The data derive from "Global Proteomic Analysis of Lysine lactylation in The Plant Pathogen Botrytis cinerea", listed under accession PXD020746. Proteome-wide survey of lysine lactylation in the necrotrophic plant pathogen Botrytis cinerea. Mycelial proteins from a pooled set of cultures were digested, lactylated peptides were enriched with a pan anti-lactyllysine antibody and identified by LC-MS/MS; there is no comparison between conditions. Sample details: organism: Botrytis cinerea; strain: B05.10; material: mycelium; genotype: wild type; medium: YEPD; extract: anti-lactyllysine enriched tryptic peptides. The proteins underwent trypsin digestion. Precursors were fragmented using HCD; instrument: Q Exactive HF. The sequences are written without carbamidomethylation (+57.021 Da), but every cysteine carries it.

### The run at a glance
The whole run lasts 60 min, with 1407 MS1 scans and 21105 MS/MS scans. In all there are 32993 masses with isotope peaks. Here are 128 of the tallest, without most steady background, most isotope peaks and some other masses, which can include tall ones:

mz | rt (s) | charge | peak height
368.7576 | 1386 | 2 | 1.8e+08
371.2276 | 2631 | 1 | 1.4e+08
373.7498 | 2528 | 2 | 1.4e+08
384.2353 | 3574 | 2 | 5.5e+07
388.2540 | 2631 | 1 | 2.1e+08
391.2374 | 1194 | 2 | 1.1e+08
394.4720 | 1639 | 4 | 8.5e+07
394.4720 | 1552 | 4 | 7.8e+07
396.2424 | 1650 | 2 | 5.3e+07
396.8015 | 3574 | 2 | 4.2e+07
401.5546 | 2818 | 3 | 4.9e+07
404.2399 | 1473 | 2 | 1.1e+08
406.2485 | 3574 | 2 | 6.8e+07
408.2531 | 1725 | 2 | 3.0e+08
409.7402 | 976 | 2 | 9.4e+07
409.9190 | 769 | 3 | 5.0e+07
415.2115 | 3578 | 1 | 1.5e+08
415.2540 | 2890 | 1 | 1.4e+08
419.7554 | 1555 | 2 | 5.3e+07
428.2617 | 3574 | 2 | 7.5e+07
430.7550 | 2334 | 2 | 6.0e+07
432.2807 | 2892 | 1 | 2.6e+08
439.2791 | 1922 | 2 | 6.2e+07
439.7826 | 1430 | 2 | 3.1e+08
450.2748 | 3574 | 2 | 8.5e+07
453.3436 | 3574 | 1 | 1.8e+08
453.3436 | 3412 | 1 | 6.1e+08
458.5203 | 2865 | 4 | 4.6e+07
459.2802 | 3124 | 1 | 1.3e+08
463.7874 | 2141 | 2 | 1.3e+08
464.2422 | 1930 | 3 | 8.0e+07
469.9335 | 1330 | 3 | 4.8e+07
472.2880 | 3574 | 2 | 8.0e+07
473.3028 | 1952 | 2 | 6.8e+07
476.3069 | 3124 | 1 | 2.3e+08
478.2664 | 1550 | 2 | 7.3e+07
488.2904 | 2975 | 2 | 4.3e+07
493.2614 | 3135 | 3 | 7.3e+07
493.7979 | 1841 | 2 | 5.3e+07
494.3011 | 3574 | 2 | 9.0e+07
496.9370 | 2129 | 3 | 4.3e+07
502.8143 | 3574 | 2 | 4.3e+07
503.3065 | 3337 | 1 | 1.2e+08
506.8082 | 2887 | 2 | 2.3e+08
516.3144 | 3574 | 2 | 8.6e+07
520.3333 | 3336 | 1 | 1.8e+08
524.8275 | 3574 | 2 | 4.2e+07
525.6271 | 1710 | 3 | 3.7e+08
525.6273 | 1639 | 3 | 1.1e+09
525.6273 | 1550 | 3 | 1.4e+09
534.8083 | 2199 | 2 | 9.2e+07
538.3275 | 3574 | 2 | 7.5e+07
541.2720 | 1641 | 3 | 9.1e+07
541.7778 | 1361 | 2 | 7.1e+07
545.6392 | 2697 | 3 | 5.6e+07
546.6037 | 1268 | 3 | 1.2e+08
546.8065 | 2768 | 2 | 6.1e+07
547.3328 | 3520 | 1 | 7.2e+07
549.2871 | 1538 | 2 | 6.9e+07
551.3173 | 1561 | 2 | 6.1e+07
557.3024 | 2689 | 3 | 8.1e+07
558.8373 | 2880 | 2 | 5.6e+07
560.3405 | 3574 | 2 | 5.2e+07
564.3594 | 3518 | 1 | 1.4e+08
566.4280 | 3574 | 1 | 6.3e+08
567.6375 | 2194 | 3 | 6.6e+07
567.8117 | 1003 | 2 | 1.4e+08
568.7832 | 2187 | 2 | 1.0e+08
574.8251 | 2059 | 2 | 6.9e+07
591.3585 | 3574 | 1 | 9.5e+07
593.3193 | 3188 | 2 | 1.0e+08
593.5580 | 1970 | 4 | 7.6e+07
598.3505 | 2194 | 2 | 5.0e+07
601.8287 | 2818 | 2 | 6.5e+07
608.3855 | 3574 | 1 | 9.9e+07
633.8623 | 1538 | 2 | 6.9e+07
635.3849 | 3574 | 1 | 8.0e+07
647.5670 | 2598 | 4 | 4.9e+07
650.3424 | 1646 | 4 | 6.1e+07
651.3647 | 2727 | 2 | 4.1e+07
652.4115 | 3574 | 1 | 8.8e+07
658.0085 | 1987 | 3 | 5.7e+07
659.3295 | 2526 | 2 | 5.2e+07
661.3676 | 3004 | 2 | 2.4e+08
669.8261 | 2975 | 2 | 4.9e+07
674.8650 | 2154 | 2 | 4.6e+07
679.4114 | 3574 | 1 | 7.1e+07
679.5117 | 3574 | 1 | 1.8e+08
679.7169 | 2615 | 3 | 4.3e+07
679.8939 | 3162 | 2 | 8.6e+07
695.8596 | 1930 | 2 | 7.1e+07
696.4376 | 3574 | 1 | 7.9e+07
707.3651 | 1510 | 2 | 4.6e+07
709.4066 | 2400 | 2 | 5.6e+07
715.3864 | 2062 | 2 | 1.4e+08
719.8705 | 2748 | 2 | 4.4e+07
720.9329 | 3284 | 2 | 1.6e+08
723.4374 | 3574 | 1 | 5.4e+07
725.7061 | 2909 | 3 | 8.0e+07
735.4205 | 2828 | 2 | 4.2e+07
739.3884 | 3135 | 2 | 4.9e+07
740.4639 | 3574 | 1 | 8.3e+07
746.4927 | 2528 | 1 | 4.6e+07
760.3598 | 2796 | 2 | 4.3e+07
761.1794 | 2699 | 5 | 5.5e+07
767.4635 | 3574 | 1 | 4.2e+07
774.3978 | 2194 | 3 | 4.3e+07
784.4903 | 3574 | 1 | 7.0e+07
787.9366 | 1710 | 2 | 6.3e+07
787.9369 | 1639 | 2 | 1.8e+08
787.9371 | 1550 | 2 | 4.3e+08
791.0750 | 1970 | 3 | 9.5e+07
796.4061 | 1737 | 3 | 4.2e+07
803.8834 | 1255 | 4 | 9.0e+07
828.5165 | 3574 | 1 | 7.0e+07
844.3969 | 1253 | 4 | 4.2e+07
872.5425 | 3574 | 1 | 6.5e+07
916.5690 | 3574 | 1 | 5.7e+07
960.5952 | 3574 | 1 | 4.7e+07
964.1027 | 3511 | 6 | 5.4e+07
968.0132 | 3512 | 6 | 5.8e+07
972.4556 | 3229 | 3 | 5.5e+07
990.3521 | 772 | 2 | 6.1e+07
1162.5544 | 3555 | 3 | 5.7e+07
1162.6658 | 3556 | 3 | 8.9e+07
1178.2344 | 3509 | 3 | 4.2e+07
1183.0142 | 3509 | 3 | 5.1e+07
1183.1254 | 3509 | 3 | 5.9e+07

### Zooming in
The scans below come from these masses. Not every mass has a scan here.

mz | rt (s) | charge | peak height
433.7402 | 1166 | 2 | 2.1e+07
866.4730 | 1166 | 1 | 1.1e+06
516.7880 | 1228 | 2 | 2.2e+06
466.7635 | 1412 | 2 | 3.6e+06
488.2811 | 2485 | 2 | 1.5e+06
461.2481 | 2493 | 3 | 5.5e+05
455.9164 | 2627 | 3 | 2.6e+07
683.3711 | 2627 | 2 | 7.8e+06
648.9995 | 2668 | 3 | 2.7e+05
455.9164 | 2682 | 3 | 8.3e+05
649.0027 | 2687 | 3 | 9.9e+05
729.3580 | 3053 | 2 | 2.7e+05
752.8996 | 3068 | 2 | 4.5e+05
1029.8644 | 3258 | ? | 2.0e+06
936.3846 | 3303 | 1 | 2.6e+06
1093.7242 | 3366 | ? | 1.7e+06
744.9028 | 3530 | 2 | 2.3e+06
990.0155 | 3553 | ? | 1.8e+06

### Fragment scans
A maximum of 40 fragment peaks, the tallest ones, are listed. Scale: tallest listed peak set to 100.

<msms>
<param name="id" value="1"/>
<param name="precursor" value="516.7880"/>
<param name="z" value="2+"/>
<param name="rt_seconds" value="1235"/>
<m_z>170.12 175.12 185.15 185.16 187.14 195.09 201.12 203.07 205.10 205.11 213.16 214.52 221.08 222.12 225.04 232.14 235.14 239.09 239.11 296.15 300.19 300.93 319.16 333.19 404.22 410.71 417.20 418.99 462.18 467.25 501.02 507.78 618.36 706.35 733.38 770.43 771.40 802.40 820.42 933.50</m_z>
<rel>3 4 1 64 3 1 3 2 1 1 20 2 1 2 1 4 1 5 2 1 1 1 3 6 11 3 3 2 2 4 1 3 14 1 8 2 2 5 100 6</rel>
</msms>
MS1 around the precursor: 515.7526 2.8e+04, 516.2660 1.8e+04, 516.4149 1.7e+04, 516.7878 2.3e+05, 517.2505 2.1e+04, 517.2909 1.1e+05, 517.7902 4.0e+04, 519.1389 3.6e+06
Call: VISDK[hydroxyisobutyryl]ATGR (probable, 90%)
Assignments:
175.12	y1
185.16	a2
201.12	internal-IS
203.07	internal-SD
213.16	b2
232.14	y2
300.19	b3
333.19	y3
404.22	y4
410.71	y7^2
417.20	internal-SDK[hydroxyisobutyryl]
467.25	y8^2
507.78	p-H2O^2
618.36	y5
733.38	y6
802.40	y7-H2O
820.42	y7
933.50	y8

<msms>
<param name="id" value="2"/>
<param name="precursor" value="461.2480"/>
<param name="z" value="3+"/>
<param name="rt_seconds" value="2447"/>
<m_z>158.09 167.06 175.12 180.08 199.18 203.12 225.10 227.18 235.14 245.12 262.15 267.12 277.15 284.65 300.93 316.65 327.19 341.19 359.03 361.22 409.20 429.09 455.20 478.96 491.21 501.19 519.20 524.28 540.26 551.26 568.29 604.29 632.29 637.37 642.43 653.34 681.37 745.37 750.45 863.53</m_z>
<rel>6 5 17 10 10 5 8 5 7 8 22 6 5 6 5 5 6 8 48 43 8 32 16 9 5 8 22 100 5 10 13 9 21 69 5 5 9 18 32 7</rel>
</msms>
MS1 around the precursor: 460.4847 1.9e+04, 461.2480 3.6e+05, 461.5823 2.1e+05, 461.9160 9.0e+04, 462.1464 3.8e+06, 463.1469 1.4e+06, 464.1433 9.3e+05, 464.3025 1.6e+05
Call: M[Oxidation]FSHILIYVSR (confident, 99%)
Assignments:
158.09	y1-NH3
175.12	y1
199.18	internal-IL-CO
225.10	internal-SH
227.18	internal-IL
245.12	y2-NH3
262.15	y2
267.12	a2
277.15	internal-IY
316.65	b5^2
361.22	y3
455.20	b4-CH4SO
491.21	a4
501.19	b4-H2O
519.20	b4
524.28	y4
568.29	b5-CH4SO
604.29	a5
632.29	b5
637.37	y5
681.37	b6-CH4SO
745.37	b6
750.45	y6
863.53	y7

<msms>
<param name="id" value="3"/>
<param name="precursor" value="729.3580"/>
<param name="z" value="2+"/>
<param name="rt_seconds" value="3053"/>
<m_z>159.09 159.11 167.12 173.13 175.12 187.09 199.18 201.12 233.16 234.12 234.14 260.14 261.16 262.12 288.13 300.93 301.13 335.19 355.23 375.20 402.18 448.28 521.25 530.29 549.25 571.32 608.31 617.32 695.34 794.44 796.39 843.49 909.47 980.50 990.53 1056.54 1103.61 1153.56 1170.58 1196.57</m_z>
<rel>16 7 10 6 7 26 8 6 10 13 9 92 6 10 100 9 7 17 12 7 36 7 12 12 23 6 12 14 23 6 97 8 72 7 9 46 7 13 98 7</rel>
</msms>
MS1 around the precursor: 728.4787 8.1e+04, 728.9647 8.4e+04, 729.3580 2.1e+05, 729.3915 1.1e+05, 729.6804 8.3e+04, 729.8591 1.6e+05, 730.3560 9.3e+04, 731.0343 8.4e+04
Call: TWNFITSCITSK (confident, 99%)
Assignments:
159.09	imm(W)
233.16	internal-FI-CO
234.12	internal-NF-CO
234.14	y2
260.14	a2
261.16	internal-FI
262.12	internal-NF
288.13	b2
301.13	internal-WN
335.19	y3
375.20	internal-NFI
402.18	b3
448.28	y4
521.25	a4
549.25	b4
608.31	y5
695.34	y6
796.39	y7
909.47	y8
1056.54	y9
1153.56	y10-NH3
1170.58	y10

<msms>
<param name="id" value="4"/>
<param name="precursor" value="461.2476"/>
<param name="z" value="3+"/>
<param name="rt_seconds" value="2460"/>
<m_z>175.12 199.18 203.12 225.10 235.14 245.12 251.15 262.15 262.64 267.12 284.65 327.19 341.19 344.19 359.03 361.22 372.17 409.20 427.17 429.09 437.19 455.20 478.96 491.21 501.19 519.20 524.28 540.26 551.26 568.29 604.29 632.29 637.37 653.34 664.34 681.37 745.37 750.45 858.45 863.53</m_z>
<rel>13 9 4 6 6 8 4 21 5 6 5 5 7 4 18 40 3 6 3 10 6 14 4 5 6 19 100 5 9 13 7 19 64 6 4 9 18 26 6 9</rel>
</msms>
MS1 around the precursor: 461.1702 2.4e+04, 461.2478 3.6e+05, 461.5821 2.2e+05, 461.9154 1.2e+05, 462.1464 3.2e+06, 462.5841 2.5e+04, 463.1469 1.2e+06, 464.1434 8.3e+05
Same precursor as scan 2 and at about the same time. Recurring here: scan 2's b6, y1, y2, y3, y4, y5, y6 and y7.
Call: M[Oxidation]FSHILIYVSR (confident, 99%)
Assignments:
175.12	y1
225.10	internal-SH
245.12	y2-NH3
251.15	internal-HI
262.15	y2
262.64	y4^2
267.12	a2
344.19	y3-NH3
361.22	y3
372.17	internal-FSH
455.20	b4-CH4SO
491.21	a4
501.19	b4-H2O
519.20	b4
524.28	y4
568.29	b5-CH4SO
604.29	a5
632.29	b5
637.37	y5
681.37	b6-CH4SO
745.37	b6
750.45	y6
858.45	b7
863.53	y7

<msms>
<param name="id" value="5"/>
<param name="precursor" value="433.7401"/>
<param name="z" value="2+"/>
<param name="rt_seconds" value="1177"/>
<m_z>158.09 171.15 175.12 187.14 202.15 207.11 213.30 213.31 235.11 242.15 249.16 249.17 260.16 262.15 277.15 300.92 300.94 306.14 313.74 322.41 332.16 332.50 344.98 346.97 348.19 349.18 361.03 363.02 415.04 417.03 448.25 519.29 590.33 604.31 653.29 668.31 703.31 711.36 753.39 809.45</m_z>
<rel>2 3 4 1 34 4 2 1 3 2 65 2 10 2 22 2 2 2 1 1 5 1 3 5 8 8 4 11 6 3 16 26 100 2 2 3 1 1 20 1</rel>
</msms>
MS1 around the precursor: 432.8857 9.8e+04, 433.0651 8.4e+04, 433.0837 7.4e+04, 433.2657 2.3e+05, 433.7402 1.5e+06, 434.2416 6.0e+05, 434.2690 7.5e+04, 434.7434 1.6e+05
Call: LYAAVSSR (confident, 99%)
Assignments:
158.09	y1-NH3
175.12	y1
207.11	internal-YA-CO
235.11	internal-YA
242.15	internal-AAV
249.16	a2
262.15	y2
277.15	b2
306.14	internal-YAA
332.16	y3-NH3
348.19	b3
349.18	y3
448.25	y4
519.29	y5
590.33	y6
753.39	y7

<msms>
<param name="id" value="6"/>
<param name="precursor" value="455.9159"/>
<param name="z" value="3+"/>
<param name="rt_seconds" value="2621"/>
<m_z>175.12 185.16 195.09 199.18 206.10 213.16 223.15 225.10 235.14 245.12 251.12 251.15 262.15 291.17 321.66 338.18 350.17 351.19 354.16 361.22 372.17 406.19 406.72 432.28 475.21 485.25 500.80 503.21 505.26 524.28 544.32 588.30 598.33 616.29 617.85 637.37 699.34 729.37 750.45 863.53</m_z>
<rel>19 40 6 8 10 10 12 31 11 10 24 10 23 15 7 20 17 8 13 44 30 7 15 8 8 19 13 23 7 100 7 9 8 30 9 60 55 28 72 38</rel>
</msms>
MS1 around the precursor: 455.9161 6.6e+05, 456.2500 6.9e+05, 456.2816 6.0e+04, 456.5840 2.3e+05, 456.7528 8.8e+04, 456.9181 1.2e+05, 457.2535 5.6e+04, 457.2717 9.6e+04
Compared with scan 4, the neutral mass is about 16.00 Da lighter. Shared peaks include scan 4's y1, y2, y3, y4, y5, y6 and y7. Moved by the same mass: that scan's b4 to 503.21, b5 to 616.29, b6 to 729.37.
Call: MFSHILIYVSR (confident, 99%)
Assignments:
175.12	y1
223.15	internal-HI-CO
225.10	internal-SH
245.12	y2-NH3
251.12	a2
251.15	internal-HI
262.15	y2
338.18	internal-SHI
350.17	internal-YVS
354.16	internal-FSH-H2O
361.22	y3
372.17	internal-FSH
475.21	a4
485.25	internal-FSHI
500.80	y8^2
503.21	b4
524.28	y4
544.32	y9^2
588.30	a5
616.29	b5
617.85	y10^2
637.37	y5
729.37	b6
750.45	y6
863.53	y7

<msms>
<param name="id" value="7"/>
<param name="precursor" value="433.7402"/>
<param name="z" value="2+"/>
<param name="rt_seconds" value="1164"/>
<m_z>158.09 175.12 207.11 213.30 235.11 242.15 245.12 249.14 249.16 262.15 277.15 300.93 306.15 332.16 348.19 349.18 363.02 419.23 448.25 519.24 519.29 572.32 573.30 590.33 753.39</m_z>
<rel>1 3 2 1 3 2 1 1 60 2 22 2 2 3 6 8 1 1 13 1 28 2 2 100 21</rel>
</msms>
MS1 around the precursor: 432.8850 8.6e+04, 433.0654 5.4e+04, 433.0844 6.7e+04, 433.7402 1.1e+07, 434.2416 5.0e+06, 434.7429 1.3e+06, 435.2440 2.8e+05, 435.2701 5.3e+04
The same precursor as scan 5 and at about the same time. Shared peaks include scan 5's b3, y1, y2, y3, y4, y5, y6 and y7.
Call: LYAAVSSR (confident, 99%)
Assignments:
158.09	y1-NH3
175.12	y1
207.11	internal-YA-CO
235.11	internal-YA
242.15	internal-AAV
245.12	y2-NH3
249.16	a2
262.15	y2
277.15	b2
306.15	internal-YAA
332.16	y3-NH3
348.19	b3
349.18	y3
419.23	b4
448.25	y4
519.29	y5
572.32	y6-H2O
573.30	y6-NH3
590.33	y6
753.39	y7

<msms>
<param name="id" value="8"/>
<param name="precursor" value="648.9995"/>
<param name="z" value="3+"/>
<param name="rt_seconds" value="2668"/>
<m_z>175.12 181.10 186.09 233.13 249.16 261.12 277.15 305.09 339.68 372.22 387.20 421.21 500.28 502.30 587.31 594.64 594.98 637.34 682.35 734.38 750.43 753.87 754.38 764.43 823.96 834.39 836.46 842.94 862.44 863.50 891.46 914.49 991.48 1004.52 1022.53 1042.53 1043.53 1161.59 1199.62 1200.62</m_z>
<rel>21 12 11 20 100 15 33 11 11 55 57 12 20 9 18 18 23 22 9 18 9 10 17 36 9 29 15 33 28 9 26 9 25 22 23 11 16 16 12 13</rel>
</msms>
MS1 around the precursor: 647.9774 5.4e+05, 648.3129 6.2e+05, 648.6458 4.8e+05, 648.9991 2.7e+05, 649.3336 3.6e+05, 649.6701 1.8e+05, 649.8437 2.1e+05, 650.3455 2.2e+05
Call: YPSLSVHGIEGAFSQPGAK (confident, 99%)
Assignments:
233.13	a2
261.12	b2
372.22	y4
421.21	b8^2
500.28	y5
587.31	y6
594.64	y18^3
594.98	y18^3 isotope
734.38	y7
842.94	y17^2
862.44	y9
891.46	y18^2
991.48	y10
1161.59	y12
Likely interfering peptide: IYCGSYGVEYIHIPDR/3 at m/z 647.98, with y1 175.12, b2 277.15, y3 387.20, y5 637.34, y6 750.43, y8 1042.53

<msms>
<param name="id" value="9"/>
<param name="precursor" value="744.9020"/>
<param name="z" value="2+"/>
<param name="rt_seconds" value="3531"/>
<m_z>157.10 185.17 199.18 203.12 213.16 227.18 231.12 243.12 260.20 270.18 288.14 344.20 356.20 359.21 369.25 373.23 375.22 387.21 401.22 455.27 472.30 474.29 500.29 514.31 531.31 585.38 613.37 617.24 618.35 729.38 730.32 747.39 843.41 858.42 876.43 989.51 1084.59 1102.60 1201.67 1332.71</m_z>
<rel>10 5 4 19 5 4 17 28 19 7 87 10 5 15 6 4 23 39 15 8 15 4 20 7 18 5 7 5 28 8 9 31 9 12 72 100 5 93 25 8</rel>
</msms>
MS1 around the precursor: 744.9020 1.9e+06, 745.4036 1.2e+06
Call: GVMVLLEESGVDLK (confident, 99%)
Assignments:
157.10	b2
185.17	internal-VL-CO
199.18	internal-LL-CO
203.12	internal-VM-CO
213.16	internal-VL
227.18	internal-LL
231.12	internal-VM
260.20	y2
288.14	b3
344.20	internal-MVL
359.21	a4
375.22	y3
387.21	b4
472.30	a5
474.29	y4
500.29	b5
531.31	y5
585.38	a6
613.37	b6
618.35	y6
729.38	y7-H2O
747.39	y7
858.42	y8-H2O
876.43	y8
989.51	y9
1084.59	y10-H2O
1102.60	y10
1201.67	y11
1332.71	y12

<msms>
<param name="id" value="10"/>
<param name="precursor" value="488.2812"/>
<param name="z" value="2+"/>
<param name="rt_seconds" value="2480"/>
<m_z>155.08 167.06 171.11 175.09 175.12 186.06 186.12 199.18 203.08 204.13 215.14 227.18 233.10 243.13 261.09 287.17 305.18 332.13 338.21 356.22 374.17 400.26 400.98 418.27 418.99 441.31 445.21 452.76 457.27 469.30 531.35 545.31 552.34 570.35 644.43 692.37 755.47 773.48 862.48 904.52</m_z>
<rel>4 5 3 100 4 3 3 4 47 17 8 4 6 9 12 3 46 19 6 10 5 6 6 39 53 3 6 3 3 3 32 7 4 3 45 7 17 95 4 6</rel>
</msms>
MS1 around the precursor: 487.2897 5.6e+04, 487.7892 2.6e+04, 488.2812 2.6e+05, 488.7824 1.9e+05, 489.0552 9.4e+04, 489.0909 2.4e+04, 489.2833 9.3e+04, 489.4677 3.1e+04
Call: AMELILTGK (confident, 99%)
Assignments:
175.09	a2
186.12	y2-H2O
199.18	internal-LI-CO
203.08	b2
204.13	y2
215.14	internal-LT
227.18	internal-LI
233.10	internal-ME-CO
243.13	internal-EL
261.09	internal-ME
287.17	y3-H2O
305.18	y3
332.13	b3
338.21	internal-ELI-H2O
356.22	internal-ELI
374.17	internal-MEL
400.26	y4-H2O
418.27	y4
441.31	internal-LILT
445.21	b4
452.76	y8^2
469.30	internal-ELIL
531.35	y5
644.43	y6
755.47	y7-H2O
773.48	y7
904.52	y8

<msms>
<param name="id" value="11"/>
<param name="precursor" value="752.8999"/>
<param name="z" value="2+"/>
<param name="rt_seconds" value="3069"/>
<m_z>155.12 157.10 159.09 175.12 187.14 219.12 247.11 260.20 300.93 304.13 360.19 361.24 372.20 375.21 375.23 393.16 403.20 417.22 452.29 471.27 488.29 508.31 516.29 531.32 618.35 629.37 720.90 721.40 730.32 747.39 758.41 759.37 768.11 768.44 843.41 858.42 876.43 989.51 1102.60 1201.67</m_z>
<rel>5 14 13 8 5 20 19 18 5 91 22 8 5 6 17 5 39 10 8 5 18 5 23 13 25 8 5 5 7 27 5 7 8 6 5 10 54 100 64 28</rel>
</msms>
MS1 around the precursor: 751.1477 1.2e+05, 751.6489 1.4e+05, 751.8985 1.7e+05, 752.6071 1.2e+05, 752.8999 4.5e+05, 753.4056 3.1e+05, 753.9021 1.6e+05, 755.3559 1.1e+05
Relative to scan 9, the neutral mass is about 16.00 Da heavier. The peaks in common include that scan's y3, y5, y6, y7, y8, y9, y10 and y11. Shifted by that mass: scan 9's b3 to 304.13, b4 to 403.20, b5 to 516.29, b6 to 629.37.
Call: GVM[Oxidation]VLLEESGVDLK (confident, 99%)
Assignments:
157.10	b2
219.12	internal-VM[Oxidation]-CO
247.11	internal-VM[Oxidation]
260.20	y2
304.13	b3
360.19	internal-M[Oxidation]VL
375.21	a4
375.23	y3
403.20	b4
452.29	b5-CH4SO
488.29	a5
516.29	b5
531.32	y5
618.35	y6
629.37	b6
720.90	p-CH4SO^2
721.40	p-CH4SO^2 isotope
747.39	y7
758.41	b7
858.42	y8-H2O
876.43	y8
989.51	y9
1102.60	y10
1201.67	y11

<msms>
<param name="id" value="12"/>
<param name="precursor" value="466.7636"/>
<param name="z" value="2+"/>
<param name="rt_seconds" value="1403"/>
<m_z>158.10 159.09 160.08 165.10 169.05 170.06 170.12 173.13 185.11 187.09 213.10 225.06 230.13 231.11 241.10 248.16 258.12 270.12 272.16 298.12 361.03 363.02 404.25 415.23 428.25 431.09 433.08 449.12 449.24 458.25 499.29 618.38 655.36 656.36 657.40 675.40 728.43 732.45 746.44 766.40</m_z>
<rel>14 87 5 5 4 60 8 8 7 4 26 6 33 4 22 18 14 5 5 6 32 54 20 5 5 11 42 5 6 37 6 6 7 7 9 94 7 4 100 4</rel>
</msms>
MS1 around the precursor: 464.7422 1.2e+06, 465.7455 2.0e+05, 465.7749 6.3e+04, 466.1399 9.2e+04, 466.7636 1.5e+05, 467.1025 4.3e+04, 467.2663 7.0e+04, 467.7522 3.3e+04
Call: WAGK[hydroxyisobutyryl]GVTK (probable, 90%)
Assignments:
159.09	imm(W)
230.13	a2
248.16	y2
258.12	b2
272.16	internal-GK[hydroxyisobutyryl]
404.25	y4
428.25	internal-GK[hydroxyisobutyryl]GV
458.25	p-NH3^2
618.38	y5
657.40	y6-H2O
675.40	y6
728.43	y7-H2O
746.44	y7

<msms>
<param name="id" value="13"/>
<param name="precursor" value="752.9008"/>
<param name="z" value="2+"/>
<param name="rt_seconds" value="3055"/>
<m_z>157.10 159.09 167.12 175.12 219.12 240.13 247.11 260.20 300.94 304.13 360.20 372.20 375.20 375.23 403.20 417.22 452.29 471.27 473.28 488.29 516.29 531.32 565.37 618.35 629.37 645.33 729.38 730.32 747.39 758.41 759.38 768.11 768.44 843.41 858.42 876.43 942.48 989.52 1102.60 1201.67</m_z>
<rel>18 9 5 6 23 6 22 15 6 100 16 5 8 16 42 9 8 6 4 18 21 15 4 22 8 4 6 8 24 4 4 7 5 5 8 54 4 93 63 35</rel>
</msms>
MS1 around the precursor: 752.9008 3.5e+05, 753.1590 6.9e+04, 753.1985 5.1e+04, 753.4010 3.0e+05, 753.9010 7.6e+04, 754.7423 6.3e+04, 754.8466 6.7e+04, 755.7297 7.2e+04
Same precursor as scan 11 and at about the same time. Recurring here: that scan's y3, y5, y6, y7, y8, y9, y10 and y11.
Call: GVM[Oxidation]VLLEESGVDLK (confident, 99%)
Assignments:
157.10	b2
219.12	internal-VM[Oxidation]-CO
240.13	b3-CH4SO
247.11	internal-VM[Oxidation]
260.20	y2
304.13	b3
360.20	internal-M[Oxidation]VL
375.20	a4
375.23	y3
403.20	b4
452.29	b5-CH4SO
473.28	internal-M[Oxidation]VLL
488.29	a5
516.29	b5
531.32	y5
565.37	b6-CH4SO
618.35	y6
629.37	b6
729.38	y7-H2O
747.39	y7
758.41	b7
858.42	y8-H2O
876.43	y8
989.52	y9
1102.60	y10
1201.67	y11

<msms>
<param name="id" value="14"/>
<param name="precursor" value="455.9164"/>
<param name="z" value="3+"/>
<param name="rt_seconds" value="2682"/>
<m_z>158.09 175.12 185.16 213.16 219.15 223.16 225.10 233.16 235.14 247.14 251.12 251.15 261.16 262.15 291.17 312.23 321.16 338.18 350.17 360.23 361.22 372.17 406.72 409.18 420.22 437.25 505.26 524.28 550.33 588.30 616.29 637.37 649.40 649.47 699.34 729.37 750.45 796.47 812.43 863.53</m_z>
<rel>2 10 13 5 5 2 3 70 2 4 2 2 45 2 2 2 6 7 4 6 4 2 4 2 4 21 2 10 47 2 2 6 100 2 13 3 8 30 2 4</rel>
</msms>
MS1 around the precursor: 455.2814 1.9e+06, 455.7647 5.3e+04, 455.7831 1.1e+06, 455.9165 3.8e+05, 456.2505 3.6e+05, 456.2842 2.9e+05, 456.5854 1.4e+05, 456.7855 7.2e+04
The same precursor as scan 6. The peaks in common include scan 6's b6, y1, y2, y3, y4, y5, y6 and y7.
Call: MFSHILIYVSR (probable, 90%)
Assignments:
158.09	y1-NH3
175.12	y1
251.12	a2
262.15	y2
361.22	y3
524.28	y4
588.30	a5
616.29	b5
637.37	y5
729.37	b6
750.45	y6
863.53	y7

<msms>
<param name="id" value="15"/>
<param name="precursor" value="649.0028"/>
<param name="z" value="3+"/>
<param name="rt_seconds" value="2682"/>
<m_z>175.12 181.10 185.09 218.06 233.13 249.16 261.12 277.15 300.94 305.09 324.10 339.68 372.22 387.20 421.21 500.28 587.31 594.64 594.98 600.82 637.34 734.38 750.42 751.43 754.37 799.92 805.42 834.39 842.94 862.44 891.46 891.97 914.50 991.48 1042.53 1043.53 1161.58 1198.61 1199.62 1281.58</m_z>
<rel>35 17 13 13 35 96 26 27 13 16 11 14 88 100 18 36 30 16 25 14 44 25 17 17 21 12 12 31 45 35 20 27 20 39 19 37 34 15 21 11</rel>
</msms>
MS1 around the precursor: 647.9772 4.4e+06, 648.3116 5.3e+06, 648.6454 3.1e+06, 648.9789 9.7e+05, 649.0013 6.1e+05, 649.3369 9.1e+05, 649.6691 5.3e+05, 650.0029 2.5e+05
The same precursor as scan 8 and at about the same time. Recurring here: that scan's y6, y7, y9, y10, y12, y17^2, y18^2 and y18^3.
Call: YPSLSVHGIEGAFSQPGAK (probable, 90%)
Assignments:
233.13	a2
261.12	b2
372.22	y4
421.21	b8^2
500.28	y5
587.31	y6
594.64	y18^3
594.98	y18^3 isotope
734.38	y7
805.42	y8
842.94	y17^2
862.44	y9
891.46	y18^2
891.97	y18^2 isotope
991.48	y10
1161.58	y12
Likely interfering peptide: IYCGSYGVEYIHIPDR/3 at m/z 647.98, with y1 175.12, b2 277.15, y3 387.20, y5 637.34, y6 750.42, y8 1042.53, y10 1198.61

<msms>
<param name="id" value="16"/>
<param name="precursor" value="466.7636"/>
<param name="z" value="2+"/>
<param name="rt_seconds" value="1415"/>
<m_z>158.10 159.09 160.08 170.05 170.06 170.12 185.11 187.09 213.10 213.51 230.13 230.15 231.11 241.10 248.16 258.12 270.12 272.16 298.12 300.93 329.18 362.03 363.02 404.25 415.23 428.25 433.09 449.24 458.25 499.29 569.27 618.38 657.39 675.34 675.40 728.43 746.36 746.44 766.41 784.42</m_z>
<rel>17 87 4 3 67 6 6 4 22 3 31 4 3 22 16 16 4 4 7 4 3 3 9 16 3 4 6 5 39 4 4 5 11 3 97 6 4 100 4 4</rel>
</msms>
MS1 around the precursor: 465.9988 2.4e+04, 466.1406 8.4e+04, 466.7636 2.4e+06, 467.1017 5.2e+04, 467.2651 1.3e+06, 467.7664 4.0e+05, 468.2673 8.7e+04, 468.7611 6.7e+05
The same precursor as scan 12 and at about the same time. Recurring here: scan 12's b2, y2, y4, y5, y6 and y7.
Call: WAGK[hydroxyisobutyryl]GVTK (probable, 90%)
Assignments:
159.09	imm(W)
230.13	a2
230.15	y2-H2O
248.16	y2
258.12	b2
272.16	internal-GK[hydroxyisobutyryl]
329.18	internal-GK[hydroxyisobutyryl]G
404.25	y4
428.25	internal-GK[hydroxyisobutyryl]GV
458.25	p-NH3^2
569.27	b5-NH3
618.38	y5
657.39	y6-H2O
675.40	y6
728.43	y7-H2O
746.44	y7

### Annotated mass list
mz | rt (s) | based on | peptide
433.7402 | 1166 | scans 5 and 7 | LYAAVSSR
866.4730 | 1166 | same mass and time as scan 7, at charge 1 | LYAAVSSR
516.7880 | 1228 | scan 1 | VISDK[hydroxyisobutyryl]ATGR
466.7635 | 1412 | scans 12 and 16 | WAGK[hydroxyisobutyryl]GVTK
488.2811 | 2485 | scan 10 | AMELILTGK
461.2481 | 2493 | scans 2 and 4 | M[Oxidation]FSHILIYVSR
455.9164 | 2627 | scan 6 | MFSHILIYVSR
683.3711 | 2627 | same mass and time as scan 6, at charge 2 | MFSHILIYVSR
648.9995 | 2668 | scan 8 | YPSLSVHGIEGAFSQPGAK
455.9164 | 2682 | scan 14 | MFSHILIYVSR
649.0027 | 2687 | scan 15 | YPSLSVHGIEGAFSQPGAK
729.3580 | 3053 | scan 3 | TWNFITSCITSK
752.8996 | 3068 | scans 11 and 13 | GVM[Oxidation]VLLEESGVDLK
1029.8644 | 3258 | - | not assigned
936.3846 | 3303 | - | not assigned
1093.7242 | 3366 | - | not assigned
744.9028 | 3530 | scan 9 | GVMVLLEESGVDLK
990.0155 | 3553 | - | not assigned